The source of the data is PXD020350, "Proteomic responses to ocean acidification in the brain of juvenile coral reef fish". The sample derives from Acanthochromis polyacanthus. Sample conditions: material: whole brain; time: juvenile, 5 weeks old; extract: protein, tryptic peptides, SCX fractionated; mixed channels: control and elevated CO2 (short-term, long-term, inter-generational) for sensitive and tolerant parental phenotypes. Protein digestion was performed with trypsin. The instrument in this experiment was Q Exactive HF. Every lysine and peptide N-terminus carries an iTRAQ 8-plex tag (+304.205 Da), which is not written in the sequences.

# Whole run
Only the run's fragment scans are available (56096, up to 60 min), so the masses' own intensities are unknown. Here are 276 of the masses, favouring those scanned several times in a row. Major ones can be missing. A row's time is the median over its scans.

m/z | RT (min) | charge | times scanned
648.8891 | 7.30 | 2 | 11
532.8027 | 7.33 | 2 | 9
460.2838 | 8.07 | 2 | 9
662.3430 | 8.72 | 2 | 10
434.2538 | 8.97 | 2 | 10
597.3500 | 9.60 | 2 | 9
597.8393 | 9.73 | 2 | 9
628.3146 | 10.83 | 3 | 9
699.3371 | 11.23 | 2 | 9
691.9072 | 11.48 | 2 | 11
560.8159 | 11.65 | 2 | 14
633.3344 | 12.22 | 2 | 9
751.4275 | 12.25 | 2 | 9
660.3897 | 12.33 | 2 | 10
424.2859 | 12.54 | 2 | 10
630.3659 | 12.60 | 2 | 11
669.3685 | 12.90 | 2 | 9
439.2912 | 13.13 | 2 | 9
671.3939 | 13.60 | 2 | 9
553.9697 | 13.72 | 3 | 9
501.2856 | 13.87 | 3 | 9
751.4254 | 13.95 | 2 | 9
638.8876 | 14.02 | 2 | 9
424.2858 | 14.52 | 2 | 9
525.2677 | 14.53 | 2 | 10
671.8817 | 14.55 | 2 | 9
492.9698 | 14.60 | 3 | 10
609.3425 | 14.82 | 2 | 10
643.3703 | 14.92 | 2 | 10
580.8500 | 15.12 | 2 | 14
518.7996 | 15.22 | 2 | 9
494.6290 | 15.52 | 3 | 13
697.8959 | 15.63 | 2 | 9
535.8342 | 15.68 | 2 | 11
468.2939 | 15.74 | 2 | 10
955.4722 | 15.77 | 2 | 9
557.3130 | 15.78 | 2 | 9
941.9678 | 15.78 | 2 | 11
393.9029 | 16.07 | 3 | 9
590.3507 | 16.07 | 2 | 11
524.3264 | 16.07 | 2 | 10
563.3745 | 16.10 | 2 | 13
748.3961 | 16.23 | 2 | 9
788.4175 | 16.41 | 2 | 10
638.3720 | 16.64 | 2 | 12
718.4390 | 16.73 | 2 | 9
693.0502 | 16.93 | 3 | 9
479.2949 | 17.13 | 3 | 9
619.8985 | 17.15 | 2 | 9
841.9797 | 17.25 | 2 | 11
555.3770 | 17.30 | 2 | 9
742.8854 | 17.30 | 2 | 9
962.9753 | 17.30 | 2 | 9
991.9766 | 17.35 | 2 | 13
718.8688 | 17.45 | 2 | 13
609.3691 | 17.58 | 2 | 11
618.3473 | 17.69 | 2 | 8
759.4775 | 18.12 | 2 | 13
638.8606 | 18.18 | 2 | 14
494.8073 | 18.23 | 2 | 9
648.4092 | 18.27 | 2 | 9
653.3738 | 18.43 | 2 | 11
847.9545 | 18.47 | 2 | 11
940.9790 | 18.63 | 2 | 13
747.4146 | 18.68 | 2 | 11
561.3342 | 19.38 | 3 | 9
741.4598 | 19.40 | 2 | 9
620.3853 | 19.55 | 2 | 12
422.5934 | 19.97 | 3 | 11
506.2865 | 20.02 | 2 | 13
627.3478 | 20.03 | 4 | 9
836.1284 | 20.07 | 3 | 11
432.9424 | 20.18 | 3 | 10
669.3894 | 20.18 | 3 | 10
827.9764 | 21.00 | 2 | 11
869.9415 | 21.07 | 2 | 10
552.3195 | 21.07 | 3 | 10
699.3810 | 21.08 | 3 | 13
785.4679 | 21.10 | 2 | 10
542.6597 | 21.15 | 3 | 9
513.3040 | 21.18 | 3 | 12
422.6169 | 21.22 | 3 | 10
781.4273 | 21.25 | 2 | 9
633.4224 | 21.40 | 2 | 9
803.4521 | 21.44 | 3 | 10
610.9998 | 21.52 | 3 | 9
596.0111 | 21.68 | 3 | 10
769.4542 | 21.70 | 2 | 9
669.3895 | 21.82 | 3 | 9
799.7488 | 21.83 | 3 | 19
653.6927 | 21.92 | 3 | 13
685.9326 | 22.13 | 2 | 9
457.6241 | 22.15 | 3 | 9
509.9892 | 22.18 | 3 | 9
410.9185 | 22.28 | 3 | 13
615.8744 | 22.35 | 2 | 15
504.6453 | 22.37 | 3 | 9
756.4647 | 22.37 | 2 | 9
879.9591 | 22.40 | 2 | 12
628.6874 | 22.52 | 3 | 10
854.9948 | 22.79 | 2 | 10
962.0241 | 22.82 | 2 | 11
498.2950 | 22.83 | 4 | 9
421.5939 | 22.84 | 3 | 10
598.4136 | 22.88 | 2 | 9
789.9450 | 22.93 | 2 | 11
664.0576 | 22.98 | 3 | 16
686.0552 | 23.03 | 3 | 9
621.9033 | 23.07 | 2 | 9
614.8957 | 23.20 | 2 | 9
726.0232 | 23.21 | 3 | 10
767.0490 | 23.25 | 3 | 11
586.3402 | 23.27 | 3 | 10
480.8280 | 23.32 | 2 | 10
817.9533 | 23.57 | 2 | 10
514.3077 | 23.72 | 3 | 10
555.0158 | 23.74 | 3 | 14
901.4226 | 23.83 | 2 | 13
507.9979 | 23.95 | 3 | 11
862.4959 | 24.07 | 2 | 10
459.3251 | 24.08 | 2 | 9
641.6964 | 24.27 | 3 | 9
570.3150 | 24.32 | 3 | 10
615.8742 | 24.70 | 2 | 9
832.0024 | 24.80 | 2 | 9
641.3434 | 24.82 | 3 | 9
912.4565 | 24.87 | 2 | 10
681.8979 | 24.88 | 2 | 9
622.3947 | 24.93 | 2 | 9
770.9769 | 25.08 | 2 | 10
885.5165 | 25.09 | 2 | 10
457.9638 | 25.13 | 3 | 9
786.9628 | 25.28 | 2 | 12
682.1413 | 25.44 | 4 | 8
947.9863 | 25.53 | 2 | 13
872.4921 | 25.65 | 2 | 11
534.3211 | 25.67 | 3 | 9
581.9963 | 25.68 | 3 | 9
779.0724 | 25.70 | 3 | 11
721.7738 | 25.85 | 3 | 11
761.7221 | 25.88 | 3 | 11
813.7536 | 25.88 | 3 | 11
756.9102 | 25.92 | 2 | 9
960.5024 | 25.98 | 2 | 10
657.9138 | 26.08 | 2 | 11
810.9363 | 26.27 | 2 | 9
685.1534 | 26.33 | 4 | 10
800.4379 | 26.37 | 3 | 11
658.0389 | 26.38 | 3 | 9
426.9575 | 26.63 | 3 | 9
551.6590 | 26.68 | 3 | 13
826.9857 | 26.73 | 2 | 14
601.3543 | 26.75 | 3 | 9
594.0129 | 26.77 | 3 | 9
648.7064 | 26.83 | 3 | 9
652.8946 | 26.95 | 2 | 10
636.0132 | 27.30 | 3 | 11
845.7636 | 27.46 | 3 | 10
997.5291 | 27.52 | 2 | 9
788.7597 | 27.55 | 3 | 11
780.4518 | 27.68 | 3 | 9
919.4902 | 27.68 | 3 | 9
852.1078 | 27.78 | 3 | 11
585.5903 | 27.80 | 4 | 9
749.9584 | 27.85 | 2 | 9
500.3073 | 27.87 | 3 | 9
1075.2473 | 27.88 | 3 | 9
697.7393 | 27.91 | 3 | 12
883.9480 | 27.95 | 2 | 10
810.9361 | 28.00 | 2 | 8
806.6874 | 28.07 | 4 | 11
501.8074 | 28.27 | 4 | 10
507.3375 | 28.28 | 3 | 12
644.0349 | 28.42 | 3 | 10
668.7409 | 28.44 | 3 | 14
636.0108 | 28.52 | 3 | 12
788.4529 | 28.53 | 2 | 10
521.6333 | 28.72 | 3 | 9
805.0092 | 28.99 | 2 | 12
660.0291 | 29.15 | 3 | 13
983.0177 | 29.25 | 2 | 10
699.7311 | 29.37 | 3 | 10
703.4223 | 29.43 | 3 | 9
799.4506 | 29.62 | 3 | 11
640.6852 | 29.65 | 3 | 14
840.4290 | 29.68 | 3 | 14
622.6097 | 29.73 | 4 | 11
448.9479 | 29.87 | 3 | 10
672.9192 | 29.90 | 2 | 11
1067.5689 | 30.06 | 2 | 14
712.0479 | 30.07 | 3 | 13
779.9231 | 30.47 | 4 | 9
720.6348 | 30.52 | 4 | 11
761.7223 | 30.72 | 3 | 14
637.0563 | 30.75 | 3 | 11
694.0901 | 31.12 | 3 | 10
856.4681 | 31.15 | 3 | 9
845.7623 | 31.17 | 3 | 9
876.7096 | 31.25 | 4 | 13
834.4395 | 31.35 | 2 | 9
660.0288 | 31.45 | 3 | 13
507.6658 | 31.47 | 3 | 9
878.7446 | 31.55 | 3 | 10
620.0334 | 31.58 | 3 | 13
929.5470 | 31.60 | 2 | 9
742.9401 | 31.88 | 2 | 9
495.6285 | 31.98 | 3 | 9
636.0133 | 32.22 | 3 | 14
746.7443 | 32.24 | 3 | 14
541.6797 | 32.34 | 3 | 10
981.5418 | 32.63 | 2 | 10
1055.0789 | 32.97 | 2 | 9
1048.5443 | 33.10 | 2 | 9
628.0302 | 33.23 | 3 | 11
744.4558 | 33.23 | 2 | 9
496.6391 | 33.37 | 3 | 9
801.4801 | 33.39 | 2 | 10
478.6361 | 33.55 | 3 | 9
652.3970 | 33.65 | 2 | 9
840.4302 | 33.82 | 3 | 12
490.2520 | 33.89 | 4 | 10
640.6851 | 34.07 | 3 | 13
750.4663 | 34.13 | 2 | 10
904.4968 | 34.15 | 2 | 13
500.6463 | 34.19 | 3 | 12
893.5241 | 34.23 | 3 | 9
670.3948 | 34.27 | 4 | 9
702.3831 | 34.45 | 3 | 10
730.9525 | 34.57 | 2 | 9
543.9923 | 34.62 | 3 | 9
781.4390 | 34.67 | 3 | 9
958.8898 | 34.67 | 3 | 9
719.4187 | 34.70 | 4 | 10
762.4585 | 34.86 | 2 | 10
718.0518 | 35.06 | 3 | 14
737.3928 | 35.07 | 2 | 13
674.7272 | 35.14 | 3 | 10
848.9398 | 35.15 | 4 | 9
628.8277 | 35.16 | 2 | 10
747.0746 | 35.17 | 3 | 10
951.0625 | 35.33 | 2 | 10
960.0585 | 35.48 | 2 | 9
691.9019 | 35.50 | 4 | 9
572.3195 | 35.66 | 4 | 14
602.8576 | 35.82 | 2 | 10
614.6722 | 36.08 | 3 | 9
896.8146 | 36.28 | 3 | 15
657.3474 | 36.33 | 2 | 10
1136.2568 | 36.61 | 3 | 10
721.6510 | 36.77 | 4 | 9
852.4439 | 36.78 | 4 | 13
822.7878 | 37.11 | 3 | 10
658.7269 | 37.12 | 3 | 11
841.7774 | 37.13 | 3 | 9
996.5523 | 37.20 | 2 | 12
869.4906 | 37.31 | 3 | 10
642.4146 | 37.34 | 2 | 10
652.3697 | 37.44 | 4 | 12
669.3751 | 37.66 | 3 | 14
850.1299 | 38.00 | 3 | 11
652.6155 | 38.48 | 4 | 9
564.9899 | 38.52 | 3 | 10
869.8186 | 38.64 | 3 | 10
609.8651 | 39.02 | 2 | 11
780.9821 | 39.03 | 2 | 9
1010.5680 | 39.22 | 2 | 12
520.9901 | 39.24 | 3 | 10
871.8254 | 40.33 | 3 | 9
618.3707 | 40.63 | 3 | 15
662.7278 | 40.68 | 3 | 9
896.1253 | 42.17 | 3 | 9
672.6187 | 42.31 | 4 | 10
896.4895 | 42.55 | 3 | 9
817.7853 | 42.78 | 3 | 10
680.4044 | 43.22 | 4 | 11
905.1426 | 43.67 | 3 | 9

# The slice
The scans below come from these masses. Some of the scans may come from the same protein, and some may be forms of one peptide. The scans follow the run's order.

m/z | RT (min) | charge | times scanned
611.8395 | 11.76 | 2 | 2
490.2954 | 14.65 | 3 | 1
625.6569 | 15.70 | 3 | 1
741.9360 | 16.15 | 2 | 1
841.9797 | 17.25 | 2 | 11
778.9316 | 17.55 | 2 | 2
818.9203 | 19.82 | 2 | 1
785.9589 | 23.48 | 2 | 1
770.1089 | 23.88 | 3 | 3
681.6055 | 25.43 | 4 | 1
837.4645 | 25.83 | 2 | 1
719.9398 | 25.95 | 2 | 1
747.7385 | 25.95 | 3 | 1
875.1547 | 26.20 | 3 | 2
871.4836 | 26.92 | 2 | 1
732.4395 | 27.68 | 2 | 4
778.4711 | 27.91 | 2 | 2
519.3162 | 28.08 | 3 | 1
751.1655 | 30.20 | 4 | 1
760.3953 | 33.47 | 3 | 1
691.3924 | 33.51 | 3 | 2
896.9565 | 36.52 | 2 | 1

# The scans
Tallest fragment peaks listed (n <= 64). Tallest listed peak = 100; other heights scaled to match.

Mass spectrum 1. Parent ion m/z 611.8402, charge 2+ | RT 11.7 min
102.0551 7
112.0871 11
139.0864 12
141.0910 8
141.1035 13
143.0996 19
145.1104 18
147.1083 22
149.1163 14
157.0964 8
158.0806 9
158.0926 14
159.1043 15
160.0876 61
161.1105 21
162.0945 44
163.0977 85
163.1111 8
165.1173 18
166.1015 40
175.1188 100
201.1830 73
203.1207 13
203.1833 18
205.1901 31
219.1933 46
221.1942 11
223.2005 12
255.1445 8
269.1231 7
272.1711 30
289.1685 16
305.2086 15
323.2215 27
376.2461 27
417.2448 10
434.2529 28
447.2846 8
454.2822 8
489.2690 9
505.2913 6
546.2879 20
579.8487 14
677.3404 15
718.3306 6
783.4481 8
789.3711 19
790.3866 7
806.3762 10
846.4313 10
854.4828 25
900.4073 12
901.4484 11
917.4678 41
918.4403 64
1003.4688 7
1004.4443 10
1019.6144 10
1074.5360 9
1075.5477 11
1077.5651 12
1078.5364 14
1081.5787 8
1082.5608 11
Peptide call: unknown

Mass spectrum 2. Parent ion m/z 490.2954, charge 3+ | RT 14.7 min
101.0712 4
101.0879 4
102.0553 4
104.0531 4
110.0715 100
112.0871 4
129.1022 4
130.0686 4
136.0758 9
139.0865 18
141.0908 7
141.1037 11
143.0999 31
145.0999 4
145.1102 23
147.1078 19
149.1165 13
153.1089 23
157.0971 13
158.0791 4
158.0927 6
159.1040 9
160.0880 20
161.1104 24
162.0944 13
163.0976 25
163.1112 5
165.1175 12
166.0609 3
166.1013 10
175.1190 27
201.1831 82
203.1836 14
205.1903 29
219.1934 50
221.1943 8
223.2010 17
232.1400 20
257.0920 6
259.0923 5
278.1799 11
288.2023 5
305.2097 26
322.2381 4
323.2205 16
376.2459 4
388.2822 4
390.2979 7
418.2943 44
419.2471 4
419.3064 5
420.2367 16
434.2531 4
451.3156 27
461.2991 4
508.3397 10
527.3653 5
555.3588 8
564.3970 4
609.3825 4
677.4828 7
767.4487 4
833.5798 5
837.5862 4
Peptide call: IHFGTTGK 99%
Peak identities: y1 at 451.3156; y2 at 508.3397; y3 at 609.3825; y5 at 767.4487; b1 at 418.2943; b2 at 555.3588; b2^2 at 278.1799; a1 at 390.2979; a2 at 527.3653; immonium H at 110.0715; whole tag at 305.2097

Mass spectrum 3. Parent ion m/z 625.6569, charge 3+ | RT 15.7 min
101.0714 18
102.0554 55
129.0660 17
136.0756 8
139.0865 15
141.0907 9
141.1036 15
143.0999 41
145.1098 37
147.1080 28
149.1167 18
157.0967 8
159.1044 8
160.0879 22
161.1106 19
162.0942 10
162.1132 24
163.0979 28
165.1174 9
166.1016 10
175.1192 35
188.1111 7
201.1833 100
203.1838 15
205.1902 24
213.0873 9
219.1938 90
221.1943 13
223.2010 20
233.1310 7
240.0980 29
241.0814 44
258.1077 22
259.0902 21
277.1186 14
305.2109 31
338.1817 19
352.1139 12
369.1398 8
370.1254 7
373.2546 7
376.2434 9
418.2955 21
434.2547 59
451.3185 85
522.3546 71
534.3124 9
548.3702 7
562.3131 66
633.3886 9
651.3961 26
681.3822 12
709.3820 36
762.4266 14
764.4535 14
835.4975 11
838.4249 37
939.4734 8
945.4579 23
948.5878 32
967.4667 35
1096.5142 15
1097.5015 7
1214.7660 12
Peptide call: EQFEEEQEAK 99%
Peak identities: y1 at 451.3185; y2 at 522.3546; y3 at 651.3961; b1 at 434.2547; b2 at 562.3131; b3 at 709.3820; b4 at 838.4249; b5 at 967.4667; b6 at 1096.5142; y3-H2O at 633.3886; y4-NH3 at 762.4266; a3 at 681.3822; a5 at 939.4734; immonium Q at 101.0714; immonium E at 102.0554; whole tag at 305.2109

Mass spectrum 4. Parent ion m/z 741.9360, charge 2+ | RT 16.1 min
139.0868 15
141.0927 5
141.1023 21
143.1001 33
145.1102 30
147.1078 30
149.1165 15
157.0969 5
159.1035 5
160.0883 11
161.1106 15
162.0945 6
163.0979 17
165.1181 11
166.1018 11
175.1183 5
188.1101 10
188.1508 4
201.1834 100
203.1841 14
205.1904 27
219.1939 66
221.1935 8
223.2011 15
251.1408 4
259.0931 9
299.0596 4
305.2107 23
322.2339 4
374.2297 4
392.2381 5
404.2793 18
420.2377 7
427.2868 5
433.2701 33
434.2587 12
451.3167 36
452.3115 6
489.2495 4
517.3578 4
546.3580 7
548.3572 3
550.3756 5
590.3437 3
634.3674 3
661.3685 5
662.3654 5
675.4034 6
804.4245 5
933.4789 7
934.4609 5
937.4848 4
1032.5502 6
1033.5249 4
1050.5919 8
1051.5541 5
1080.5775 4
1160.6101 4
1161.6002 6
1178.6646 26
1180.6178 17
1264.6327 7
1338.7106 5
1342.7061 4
Peptide call: QLEEEVK 90%
Peak identities: y1 at 451.3167; y2 at 550.3756; y6 at 1050.5919; b1 at 433.2701; b2 at 546.3580; b3 at 675.4034; b4 at 804.4245; b5 at 933.4789; b6 at 1032.5502; whole tag at 305.2107

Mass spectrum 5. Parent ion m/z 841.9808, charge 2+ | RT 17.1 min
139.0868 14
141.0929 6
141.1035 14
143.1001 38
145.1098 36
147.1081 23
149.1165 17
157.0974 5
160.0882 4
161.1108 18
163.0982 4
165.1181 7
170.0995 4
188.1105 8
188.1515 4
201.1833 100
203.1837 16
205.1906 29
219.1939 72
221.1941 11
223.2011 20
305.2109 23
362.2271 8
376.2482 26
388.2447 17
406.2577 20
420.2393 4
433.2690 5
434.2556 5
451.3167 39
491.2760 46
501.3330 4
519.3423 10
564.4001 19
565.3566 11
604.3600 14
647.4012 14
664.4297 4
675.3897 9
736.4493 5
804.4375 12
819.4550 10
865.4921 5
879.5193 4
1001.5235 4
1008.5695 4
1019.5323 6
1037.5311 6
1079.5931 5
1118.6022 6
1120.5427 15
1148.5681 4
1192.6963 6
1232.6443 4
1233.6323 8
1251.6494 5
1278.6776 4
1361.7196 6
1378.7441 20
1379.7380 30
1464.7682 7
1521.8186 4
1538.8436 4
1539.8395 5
Peptide call: ADIAESQVNK 99%
Peak identities: y1 at 451.3167; y2 at 565.3566; y3 at 664.4297; y5 at 879.5193; y6 at 1008.5695; y7 at 1079.5931; y8 at 1192.6963; b1 at 376.2482; b2 at 491.2760; b3 at 604.3600; b4 at 675.3897; b5 at 804.4375; b7 at 1019.5323; b8 at 1118.6022; b9 at 1232.6443; y3-NH3 at 647.4012; b7-H2O at 1001.5235; whole tag at 305.2109

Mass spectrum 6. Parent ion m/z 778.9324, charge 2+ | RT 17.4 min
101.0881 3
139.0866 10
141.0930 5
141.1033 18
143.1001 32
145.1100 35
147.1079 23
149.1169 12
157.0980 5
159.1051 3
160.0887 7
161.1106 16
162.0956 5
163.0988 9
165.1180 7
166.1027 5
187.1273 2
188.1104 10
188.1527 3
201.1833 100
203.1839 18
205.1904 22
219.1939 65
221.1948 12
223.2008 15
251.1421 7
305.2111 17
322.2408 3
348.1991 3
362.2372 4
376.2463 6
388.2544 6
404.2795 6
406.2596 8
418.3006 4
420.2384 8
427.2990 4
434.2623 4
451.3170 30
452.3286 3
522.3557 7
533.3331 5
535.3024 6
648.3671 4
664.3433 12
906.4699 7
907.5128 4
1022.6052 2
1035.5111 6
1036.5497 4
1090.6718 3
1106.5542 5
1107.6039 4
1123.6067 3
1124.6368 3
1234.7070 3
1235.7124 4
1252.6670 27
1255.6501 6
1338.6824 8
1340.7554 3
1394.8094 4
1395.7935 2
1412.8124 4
Peptide call: TEELEEAK 90%
Peak identities: y1 at 451.3170; y2 at 522.3557; b1 at 406.2596; b2 at 535.3024; b3 at 664.3433; b5 at 906.4699; b6 at 1035.5111; b7 at 1106.5542; whole tag at 305.2111

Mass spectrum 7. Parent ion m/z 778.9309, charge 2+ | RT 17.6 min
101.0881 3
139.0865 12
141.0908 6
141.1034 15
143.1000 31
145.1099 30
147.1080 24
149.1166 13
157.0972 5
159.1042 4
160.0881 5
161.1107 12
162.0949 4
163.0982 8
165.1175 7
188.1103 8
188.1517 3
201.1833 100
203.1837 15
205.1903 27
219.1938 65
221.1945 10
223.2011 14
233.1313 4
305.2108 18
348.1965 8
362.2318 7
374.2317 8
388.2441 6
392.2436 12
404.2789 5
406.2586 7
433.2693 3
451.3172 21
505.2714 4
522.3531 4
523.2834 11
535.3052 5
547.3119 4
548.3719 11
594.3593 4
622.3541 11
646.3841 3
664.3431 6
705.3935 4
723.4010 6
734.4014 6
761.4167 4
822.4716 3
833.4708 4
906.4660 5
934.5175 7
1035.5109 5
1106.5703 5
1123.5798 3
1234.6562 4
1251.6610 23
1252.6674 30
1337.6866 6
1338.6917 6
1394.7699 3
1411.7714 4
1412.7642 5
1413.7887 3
Same precursor as scan 6 and at about the same time. Recurring here: that scan's b1, b2, b3, b5, b6, y1 and y2.
Peptide call: TEELEEAK 90%
Peak identities: y1 at 451.3172; y2 at 522.3531; b1 at 406.2586; b2 at 535.3052; b3 at 664.3431; b5 at 906.4660; b6 at 1035.5109; whole tag at 305.2108

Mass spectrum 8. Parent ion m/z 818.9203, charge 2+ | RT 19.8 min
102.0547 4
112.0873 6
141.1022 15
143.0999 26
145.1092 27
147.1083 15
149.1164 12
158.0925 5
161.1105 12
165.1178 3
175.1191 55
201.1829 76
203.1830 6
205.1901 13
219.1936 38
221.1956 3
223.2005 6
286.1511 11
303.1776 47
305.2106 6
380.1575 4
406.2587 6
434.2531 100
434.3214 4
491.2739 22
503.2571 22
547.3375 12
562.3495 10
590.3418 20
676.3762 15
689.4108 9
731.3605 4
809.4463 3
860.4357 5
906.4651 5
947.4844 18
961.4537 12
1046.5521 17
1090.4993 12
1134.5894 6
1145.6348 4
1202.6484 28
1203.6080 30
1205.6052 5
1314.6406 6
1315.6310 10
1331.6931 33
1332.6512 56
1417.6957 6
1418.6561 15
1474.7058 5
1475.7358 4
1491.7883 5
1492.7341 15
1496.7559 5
Peptide call: ELETEVEAEQR 99%
Peak identities: y1 at 175.1191; y2 at 303.1776; y4 at 503.2571; y6 at 731.3605; y8 at 961.4537; y9 at 1090.4993; y10 at 1203.6080; b1 at 434.2531; b2 at 547.3375; b3 at 676.3762; b5 at 906.4651; b7 at 1134.5894; b8 at 1205.6052; y1-NH3 at 158.0925; y2-NH3 at 286.1511; a1 at 406.2587; immonium E at 102.0547; immonium R-NH3 at 112.0873; whole tag at 305.2106

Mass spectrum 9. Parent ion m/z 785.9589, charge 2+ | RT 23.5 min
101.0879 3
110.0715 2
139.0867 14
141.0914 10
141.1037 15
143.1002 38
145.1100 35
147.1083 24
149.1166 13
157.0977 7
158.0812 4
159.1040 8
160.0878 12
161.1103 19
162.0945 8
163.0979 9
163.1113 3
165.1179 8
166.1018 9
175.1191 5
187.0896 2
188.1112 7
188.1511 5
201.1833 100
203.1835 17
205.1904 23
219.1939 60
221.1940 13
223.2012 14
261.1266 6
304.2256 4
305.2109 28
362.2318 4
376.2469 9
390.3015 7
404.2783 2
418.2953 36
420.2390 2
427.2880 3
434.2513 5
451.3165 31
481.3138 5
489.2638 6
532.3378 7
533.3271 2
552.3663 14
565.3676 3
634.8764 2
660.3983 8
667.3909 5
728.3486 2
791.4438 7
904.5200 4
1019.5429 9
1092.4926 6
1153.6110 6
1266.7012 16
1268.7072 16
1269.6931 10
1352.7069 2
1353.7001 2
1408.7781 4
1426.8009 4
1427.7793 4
Peptide call: INQMLDTK 99%
Peak identities: y1 at 451.3165; y2 at 552.3663; y3 at 667.3909; y7 at 1153.6110; b1 at 418.2953; b2 at 532.3378; b3 at 660.3983; b4 at 791.4438; b5 at 904.5200; b6 at 1019.5429; a1 at 390.3015; whole tag at 305.2109

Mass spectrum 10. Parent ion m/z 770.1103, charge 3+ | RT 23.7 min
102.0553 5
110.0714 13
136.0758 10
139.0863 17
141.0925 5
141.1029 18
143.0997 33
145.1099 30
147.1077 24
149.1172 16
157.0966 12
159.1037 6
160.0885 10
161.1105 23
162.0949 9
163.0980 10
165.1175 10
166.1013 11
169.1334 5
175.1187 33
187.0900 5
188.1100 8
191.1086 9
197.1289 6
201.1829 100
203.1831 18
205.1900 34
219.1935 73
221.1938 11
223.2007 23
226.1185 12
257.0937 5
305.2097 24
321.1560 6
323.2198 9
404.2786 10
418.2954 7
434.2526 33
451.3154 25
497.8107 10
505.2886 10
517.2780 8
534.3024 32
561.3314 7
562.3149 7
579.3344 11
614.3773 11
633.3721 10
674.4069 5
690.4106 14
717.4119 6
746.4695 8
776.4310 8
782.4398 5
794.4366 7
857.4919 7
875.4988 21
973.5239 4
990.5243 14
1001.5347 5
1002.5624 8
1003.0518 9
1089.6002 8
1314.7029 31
Peptide call: EAGKPQVDEIVPVYR 99%
Peak identities: y1 at 175.1187; y4 at 534.3024; y5 at 633.3721; y7 at 875.4988; y8 at 990.5243; y9 at 1089.6002; y11 at 1314.7029; b1 at 434.2526; b2 at 505.2886; b3 at 562.3149; b4^2 at 497.8107; b8^2 at 717.4119; y2-NH3 at 321.1560; y4-NH3 at 517.2780; y7-H2O at 857.4919; immonium E at 102.0553; immonium Y at 136.0758; whole tag at 305.2097

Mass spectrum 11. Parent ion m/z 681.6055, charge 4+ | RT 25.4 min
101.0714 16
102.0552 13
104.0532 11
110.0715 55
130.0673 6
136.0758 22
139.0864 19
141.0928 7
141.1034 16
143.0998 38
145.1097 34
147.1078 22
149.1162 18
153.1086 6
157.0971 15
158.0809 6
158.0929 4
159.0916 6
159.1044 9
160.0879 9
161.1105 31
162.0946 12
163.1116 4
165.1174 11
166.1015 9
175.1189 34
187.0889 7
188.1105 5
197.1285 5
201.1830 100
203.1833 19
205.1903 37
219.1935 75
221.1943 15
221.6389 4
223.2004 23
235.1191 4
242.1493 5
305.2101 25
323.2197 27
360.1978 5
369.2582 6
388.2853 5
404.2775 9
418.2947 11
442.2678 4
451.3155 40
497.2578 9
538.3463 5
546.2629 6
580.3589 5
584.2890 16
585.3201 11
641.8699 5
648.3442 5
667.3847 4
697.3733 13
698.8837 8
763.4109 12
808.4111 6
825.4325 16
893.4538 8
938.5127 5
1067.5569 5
Peptide call: KMEGDLNEMEIQLSHANR 99%
Peak identities: y1 at 175.1189; y3 at 360.1978; y4 at 497.2578; y5 at 584.2890; y6 at 697.3733; y7 at 825.4325; y8 at 938.5127; y9 at 1067.5569; b1^2 at 369.2582; b5^2 at 585.3201; b6^2 at 641.8699; b7^2 at 698.8837; b8^2 at 763.4109; b10^2 at 893.4538; y1-NH3 at 158.0929; y7-NH3 at 808.4111; int(IQLS) at 442.2678; immonium Q at 101.0714; immonium E at 102.0552; immonium M at 104.0532; immonium H at 110.0715; whole tag at 305.2101

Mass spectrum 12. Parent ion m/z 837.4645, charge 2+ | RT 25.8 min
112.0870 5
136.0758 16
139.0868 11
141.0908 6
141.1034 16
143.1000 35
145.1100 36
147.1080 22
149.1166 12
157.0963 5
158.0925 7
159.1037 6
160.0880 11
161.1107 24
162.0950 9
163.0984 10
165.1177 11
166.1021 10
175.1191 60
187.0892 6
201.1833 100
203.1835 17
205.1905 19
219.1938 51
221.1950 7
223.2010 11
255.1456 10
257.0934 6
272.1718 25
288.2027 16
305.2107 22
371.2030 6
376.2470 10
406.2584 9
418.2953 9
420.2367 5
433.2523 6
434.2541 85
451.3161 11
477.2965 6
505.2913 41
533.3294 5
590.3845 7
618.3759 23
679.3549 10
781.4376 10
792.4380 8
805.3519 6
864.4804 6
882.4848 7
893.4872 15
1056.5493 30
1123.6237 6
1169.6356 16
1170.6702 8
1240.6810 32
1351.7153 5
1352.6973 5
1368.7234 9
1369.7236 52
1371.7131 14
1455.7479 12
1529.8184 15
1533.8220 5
Peptide call: EAIYSIQYNIR 99%
Peak identities: y1 at 175.1191; y2 at 288.2027; y7 at 893.4872; y8 at 1056.5493; y9 at 1169.6356; y10 at 1240.6810; b1 at 434.2541; b2 at 505.2913; b3 at 618.3759; b4 at 781.4376; y1-NH3 at 158.0925; b9-H2O at 1368.7234; a1 at 406.2584; a2 at 477.2965; a3 at 590.3845; immonium R-NH3 at 112.0870; immonium Y at 136.0758; whole tag at 305.2107

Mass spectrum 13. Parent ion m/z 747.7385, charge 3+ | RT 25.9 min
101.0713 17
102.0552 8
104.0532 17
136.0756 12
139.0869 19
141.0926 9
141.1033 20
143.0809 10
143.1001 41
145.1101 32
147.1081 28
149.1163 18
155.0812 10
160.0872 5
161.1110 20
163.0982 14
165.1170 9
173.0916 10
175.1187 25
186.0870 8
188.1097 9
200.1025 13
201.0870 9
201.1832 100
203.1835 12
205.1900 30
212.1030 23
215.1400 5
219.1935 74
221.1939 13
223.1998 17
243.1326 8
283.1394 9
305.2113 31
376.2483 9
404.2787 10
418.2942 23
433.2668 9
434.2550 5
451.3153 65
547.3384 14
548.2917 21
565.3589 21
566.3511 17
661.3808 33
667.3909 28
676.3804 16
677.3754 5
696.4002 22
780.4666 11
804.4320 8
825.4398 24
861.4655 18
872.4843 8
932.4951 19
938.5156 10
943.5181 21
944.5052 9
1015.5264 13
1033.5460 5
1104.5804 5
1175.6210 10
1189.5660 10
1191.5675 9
Peptide call: LEEAGGATAAQIEMNK 99%
Peak identities: y1 at 451.3153; y2 at 565.3589; y3 at 696.4002; y4 at 825.4398; y5 at 938.5156; b1 at 418.2942; b2 at 547.3384; b3 at 676.3804; b5 at 804.4320; b6 at 861.4655; b7 at 932.4951; b8 at 1033.5460; b9 at 1104.5804; b10 at 1175.6210; b8-H2O at 1015.5264; int(AGG) at 186.0870; immonium Q at 101.0713; immonium E at 102.0552; immonium M at 104.0532; whole tag at 305.2113

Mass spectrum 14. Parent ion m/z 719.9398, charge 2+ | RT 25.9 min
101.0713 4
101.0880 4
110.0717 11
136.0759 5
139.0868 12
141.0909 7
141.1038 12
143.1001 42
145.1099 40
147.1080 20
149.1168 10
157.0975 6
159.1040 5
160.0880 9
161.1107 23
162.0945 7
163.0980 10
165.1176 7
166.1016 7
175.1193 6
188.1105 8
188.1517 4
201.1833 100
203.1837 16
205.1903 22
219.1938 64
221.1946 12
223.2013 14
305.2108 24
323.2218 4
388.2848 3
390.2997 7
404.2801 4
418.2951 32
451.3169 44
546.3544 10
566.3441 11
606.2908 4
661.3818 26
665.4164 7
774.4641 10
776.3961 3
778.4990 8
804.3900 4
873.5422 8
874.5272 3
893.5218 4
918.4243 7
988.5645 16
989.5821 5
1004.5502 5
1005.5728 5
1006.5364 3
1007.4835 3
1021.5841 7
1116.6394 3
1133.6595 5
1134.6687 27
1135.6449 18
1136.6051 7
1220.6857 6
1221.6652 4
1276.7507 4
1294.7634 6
Peptide call: LQDLVDK 99%
Peak identities: y1 at 451.3169; y2 at 566.3441; y3 at 665.4164; y4 at 778.4990; y5 at 893.5218; y6 at 1021.5841; b1 at 418.2951; b2 at 546.3544; b3 at 661.3818; b4 at 774.4641; b5 at 873.5422; b6 at 988.5645; y6-NH3 at 1004.5502; a1 at 390.2997; immonium Q at 101.0713; whole tag at 305.2108

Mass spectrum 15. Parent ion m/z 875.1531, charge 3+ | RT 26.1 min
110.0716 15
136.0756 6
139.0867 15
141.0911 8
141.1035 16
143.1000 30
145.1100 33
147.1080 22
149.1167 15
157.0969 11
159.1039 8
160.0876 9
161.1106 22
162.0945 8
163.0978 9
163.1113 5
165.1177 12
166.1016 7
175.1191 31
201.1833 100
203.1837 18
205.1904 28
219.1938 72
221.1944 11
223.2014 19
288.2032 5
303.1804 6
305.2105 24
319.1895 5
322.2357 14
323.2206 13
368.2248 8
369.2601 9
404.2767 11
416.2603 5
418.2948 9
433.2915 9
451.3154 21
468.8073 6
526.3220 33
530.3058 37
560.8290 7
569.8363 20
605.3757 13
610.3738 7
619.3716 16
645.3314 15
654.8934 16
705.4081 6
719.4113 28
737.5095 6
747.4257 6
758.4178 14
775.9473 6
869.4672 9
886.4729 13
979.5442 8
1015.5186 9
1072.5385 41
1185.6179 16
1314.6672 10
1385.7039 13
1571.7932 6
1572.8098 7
Peptide call: KQADSVAELGEQIDNLQR with an M+1 precursor 99%
Peak identities: y1 at 175.1191; y2 at 303.1804; y3 at 416.2603; y4 at 530.3058; y5 at 645.3314; y6 at 758.4178; y7 at 886.4729; y8 at 1015.5186; y9 at 1072.5385; y10 at 1185.6179; y11 at 1314.6672; y12 at 1385.7039; y14 at 1571.7932; b1 at 737.5095; b1^2 at 369.2601; b2^2 at 433.2915; b3^2 at 468.8073; b4^2 at 526.3220; b5^2 at 569.8363; b6^2 at 619.3716; b7^2 at 654.8934; b8^2 at 719.4113; b9^2 at 775.9473; b5-H2O^2 at 560.8290; b6-H2O^2 at 610.3738; whole tag at 305.2105; y14 iso1 at 1572.8098

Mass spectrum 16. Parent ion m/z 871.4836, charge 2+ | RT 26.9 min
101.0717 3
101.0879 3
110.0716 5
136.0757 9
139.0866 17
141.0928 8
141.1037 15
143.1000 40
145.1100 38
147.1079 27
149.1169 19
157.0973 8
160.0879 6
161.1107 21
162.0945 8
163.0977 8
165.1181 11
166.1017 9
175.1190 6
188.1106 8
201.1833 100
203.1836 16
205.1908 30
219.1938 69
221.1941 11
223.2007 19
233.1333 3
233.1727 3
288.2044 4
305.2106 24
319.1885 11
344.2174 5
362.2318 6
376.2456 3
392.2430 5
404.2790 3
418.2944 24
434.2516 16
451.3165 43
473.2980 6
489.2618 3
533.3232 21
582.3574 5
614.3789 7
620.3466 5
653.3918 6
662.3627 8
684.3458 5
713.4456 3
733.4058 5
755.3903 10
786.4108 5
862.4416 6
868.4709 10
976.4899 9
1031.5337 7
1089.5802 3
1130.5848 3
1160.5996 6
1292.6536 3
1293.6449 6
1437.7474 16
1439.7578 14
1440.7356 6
Peptide call: LDEAENLAMK 99%
Peak identities: y1 at 451.3165; y2 at 582.3574; y3 at 653.3918; b1 at 418.2944; b2 at 533.3232; b3 at 662.3627; b4 at 733.4058; b5 at 862.4416; b6 at 976.4899; b7 at 1089.5802; b8 at 1160.5996; whole tag at 305.2106

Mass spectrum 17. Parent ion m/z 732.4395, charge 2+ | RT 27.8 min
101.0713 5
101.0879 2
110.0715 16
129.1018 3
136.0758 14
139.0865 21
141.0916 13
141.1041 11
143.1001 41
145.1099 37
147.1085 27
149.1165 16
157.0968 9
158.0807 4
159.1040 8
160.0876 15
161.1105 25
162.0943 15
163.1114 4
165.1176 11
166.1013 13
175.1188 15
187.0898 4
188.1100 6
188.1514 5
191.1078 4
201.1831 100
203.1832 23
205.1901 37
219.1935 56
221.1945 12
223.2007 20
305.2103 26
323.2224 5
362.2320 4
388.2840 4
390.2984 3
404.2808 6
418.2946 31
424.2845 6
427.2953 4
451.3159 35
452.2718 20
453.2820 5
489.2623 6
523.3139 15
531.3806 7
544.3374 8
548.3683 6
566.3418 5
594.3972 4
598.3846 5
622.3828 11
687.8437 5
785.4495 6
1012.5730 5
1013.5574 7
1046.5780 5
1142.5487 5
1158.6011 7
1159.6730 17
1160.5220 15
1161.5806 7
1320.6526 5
Peptide call: ILYGDFK 60% or FAVYIDK 15%
The fragments do not clearly separate these candidates.
Peak identities, assuming the first: y1 at 451.3159; y2 at 598.3846; y6 at 1046.5780; b1 at 418.2946; b2 at 531.3806; b6 at 1013.5574; a1 at 390.2984; immonium Y at 136.0758; whole tag at 305.2103

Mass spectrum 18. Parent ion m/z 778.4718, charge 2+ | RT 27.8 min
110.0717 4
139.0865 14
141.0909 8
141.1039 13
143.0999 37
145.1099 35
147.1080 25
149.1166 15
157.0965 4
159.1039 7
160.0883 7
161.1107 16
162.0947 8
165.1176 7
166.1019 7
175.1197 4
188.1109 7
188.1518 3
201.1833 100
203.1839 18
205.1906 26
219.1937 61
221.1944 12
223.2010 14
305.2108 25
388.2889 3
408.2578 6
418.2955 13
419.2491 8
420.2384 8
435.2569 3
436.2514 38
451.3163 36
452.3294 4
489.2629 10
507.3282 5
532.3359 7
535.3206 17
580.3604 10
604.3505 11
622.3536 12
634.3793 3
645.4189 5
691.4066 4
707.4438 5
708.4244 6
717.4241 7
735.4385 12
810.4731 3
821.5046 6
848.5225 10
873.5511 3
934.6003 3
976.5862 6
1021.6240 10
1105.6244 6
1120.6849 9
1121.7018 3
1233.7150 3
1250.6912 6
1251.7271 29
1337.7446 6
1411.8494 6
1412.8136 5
Peptide call: MVSLLQEK 99%
Peak identities: y1 at 451.3163; y2 at 580.3604; y3 at 708.4244; y4 at 821.5046; y5 at 934.6003; y6 at 1021.6240; y7 at 1120.6849; b1 at 436.2514; b2 at 535.3206; b3 at 622.3536; b4 at 735.4385; b5 at 848.5225; b6 at 976.5862; b7 at 1105.6244; y3-NH3 at 691.4066; b3-H2O at 604.3505; b4-H2O at 717.4241; a1 at 408.2578; a2 at 507.3282; a4 at 707.4438; whole tag at 305.2108

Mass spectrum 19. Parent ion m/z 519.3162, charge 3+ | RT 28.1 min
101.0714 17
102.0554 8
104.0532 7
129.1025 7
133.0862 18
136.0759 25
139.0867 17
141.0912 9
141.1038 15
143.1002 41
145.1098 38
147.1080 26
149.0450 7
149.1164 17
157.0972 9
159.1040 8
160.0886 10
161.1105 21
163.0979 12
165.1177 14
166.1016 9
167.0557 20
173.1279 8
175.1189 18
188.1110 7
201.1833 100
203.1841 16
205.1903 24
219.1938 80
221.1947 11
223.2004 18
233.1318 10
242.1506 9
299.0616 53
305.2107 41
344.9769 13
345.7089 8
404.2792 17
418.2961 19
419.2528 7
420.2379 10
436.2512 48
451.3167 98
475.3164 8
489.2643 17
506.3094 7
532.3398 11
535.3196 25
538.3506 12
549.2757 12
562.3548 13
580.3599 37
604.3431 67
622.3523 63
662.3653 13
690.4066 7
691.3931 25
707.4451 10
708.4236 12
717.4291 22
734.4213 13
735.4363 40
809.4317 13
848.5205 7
Same neutral mass as scan 18, in a different charge state and at about the same time. Recurring here: scan 18's b1, b2, b3, b4, b5, y1, y2 and y3.
Peptide call: MVSLLQEK 99%
Peak identities: y1 at 451.3167; y2 at 580.3599; y3 at 708.4236; b1 at 436.2512; b2 at 535.3196; b3 at 622.3523; b4 at 735.4363; b5 at 848.5205; y2-H2O at 562.3548; y3-H2O at 690.4066; y3-NH3 at 691.3931; y3-H2O^2 at 345.7089; b3-H2O at 604.3431; b4-H2O at 717.4291; a4 at 707.4451; immonium Q at 101.0714; immonium E at 102.0554; immonium M at 104.0532; whole tag at 305.2107

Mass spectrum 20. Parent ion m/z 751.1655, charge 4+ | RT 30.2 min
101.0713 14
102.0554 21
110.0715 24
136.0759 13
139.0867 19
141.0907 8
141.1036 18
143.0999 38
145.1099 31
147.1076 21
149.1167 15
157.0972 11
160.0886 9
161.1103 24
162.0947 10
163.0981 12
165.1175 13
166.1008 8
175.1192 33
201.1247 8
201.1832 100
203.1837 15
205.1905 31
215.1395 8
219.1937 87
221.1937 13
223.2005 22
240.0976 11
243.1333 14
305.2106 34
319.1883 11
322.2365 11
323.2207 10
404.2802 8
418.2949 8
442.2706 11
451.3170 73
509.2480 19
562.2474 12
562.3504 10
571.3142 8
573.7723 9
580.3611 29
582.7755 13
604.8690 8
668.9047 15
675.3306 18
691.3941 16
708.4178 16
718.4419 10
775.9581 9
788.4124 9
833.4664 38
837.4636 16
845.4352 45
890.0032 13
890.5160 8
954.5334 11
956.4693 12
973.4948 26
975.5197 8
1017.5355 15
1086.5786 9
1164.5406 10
Peptide call: TKLEQQVDDLEGSLEQEK 99%
Peak identities: y1 at 451.3170; y2 at 580.3611; y3 at 708.4178; y4 at 837.4636; b5^2 at 604.8690; b6^2 at 668.9047; b7^2 at 718.4419; b8^2 at 775.9581; b9^2 at 833.4664; b10^2 at 890.0032; b11^2 at 954.5334; y2-H2O at 562.3504; y3-NH3 at 691.3941; b13-H2O^2 at 1017.5355; immonium Q at 101.0713; immonium E at 102.0554; whole tag at 305.2106

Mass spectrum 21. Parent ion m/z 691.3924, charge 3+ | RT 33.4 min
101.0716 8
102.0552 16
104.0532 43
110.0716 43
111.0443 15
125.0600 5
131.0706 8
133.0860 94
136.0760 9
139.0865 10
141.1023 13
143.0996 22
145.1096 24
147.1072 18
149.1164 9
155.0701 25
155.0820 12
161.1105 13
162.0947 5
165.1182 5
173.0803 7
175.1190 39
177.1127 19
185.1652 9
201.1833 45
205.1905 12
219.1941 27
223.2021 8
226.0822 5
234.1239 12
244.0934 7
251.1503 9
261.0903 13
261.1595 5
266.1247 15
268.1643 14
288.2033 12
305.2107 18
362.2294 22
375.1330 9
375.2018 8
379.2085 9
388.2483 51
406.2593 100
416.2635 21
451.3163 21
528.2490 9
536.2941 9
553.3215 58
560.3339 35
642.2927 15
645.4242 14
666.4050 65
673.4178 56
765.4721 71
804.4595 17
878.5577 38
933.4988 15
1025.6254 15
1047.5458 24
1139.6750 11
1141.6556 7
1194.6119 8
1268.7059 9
Peptide call: TPGLMENFLVIHQLR 99%
Peak identities: y1 at 175.1190; y2 at 288.2033; y3 at 416.2635; y4 at 553.3215; y5 at 666.4050; y6 at 765.4721; y7 at 878.5577; y8 at 1025.6254; y9 at 1139.6750; y10 at 1268.7059; b1 at 406.2593; b3 at 560.3339; b4 at 673.4178; b5 at 804.4595; b6 at 933.4988; b7 at 1047.5458; b8 at 1194.6119; y4-NH3 at 536.2941; a4 at 645.4242; int(PG) at 155.0820; int(EN-H2O) at 226.0822; int(EN) at 244.0934; int(IH) at 251.1503; int(ME) at 261.0903; int(FL) at 261.1595; int(HQ) at 266.1247; int(PGL) at 268.1643; int(MEN) at 375.1330; int(NFL) at 375.2018; int(IHQ) at 379.2085; int(PGLME) at 528.2490; int(PGLMEN) at 642.2927; immonium Q at 101.0716; immonium E at 102.0552; immonium M at 104.0532; immonium H at 110.0716; whole tag at 305.2107

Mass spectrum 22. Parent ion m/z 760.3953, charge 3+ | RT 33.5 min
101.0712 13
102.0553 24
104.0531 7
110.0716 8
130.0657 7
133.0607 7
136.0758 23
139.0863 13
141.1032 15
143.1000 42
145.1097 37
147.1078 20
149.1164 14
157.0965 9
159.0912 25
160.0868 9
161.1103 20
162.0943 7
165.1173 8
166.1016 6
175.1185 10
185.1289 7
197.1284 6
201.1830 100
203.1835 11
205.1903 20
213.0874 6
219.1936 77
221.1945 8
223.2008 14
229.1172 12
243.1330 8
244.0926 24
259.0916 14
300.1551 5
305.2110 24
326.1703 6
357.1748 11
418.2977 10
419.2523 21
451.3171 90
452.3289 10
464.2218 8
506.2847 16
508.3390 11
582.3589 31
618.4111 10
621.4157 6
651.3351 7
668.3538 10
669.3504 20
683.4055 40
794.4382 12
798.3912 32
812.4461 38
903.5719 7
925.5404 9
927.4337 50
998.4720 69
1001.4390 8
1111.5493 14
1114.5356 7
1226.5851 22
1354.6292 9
Peptide call: NAYEESLDQLETMK 99%
Peak identities: y1 at 451.3171; y2 at 582.3589; y3 at 683.4055; y4 at 812.4461; y5 at 925.5404; b1 at 419.2523; b6 at 998.4720; b7 at 1111.5493; b8 at 1226.5851; b9 at 1354.6292; y4-H2O at 794.4382; int(LDQ) at 357.1748; immonium Q at 101.0712; immonium E at 102.0553; immonium M at 104.0531; immonium Y at 136.0758; whole tag at 305.2110

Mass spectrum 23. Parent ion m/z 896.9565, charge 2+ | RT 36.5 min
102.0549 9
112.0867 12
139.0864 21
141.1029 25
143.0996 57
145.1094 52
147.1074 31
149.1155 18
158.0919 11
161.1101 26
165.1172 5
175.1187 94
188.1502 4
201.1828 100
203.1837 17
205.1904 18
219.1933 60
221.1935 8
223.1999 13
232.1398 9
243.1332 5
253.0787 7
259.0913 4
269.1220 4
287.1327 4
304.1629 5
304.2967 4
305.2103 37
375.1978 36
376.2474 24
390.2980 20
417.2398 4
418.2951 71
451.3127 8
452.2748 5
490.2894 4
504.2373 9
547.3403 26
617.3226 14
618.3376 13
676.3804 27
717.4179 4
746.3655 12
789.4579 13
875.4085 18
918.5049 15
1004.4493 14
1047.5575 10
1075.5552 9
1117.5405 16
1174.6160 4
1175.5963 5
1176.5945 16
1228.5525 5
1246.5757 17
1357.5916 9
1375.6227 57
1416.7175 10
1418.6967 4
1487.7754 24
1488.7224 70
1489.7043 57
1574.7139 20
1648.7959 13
Peptide call: IEELEEEIEAER 70% or IEELEEELEAER 30%
I/L variants: identical fragment masses.
Peak identities, assuming the first: y1 at 175.1187; y2 at 304.1629; y3 at 375.1978; y4 at 504.2373; y5 at 617.3226; y6 at 746.3655; y7 at 875.4085; y8 at 1004.4493; y9 at 1117.5405; y10 at 1246.5757; y11 at 1375.6227; b1 at 418.2951; b2 at 547.3403; b3 at 676.3804; b4 at 789.4579; b5 at 918.5049; b6 at 1047.5575; b7 at 1176.5945; y1-NH3 at 158.0919; y2-NH3 at 287.1327; y10-H2O at 1228.5525; y11-H2O at 1357.5916; a1 at 390.2980; immonium E at 102.0549; immonium R-NH3 at 112.0867; whole tag at 305.2103

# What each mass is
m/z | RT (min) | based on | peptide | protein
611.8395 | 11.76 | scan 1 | unlabelled | -
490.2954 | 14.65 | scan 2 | IHFGTTGK | a variant or close relative of Myosin heavy chain, fast skeletal muscle-like (A0A3Q1GF43)
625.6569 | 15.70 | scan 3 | EQFEEEQEAK | Myosin heavy chain, fast skeletal muscle-like (A0A3Q1GF43)
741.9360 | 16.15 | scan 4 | QLEEEVK | a variant or close relative of Myosin heavy chain, fast skeletal muscle-like (A0A3Q1GF43)
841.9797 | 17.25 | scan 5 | ADIAESQVNK | Myosin heavy chain, fast skeletal muscle-like (A0A3Q1GF43)
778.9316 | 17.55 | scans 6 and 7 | TEELEEAK | a variant or close relative of Myosin heavy chain, fast skeletal muscle-like (A0A3Q1GF43)
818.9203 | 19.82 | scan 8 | ELETEVEAEQR | a variant or close relative of Myosin heavy chain, fast skeletal muscle-like (A0A3Q1GF43)
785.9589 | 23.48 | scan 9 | INQMLDTK | a variant or close relative of Myosin heavy chain, fast skeletal muscle-like (A0A3Q1GF43)
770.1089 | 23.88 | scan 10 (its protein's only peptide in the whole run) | EAGKPQVDEIVPVYR | Golgi resident protein GCP60 (A0A3Q1G2P9) (rests on one peptide)
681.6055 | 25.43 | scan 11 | KMEGDLNEMEIQLSHANR | Myosin heavy chain, fast skeletal muscle-like (A0A3Q1GF43)
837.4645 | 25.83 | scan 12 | EAIYSIQYNIR | Myosin heavy chain, fast skeletal muscle-like (A0A3Q1GF43)
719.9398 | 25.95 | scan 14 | LQDLVDK | Myosin heavy chain, fast skeletal muscle-like (A0A3Q1GF43)
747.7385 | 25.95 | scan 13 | LEEAGGATAAQIEMNK | a variant or close relative of Myosin heavy chain, fast skeletal muscle-like (A0A3Q1GF43)
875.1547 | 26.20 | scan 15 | KQADSVAELGEQIDNLQR with an M+1 precursor | Myosin heavy chain, fast skeletal muscle-like (A0A3Q1GF43)
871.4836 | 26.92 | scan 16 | LDEAENLAMK | Myosin heavy chain, fast skeletal muscle-like (A0A3Q1GF43)
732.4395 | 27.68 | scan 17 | ILYGDFK (uncertain) | Myosin heavy chain, fast skeletal muscle-like (A0A3Q1GF43), if the peptide is right
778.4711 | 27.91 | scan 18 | MVSLLQEK | Myosin heavy chain, fast skeletal muscle-like (A0A3Q1GF43)
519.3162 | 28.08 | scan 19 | MVSLLQEK | Myosin heavy chain, fast skeletal muscle-like (A0A3Q1GF43)
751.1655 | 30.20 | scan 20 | TKLEQQVDDLEGSLEQEK | a variant or close relative of Myosin heavy chain, fast skeletal muscle-like (A0A3Q1GF43)
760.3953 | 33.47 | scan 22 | NAYEESLDQLETMK | a variant or close relative of Myosin heavy chain, fast skeletal muscle-like (A0A3Q1GF43)
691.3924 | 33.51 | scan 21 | TPGLMENFLVIHQLR | Myosin heavy chain, fast skeletal muscle-like (A0A3Q1GF43)
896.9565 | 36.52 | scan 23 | IEELEEEIEAER (I or L uncertain) | Myosin heavy chain, fast skeletal muscle-like (A0A3Q1GF43)

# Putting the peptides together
- Scans 2, 3, 4, 5, 6, 7, 8, 9, 11, 12, 13, 14, 15, 16, 18, 19, 20, 21, 22 and 23: 18 peptides of Myosin heavy chain, fast skeletal muscle-like (A0A3Q1GF43) or of its close relatives. Scan 17 may belong here too.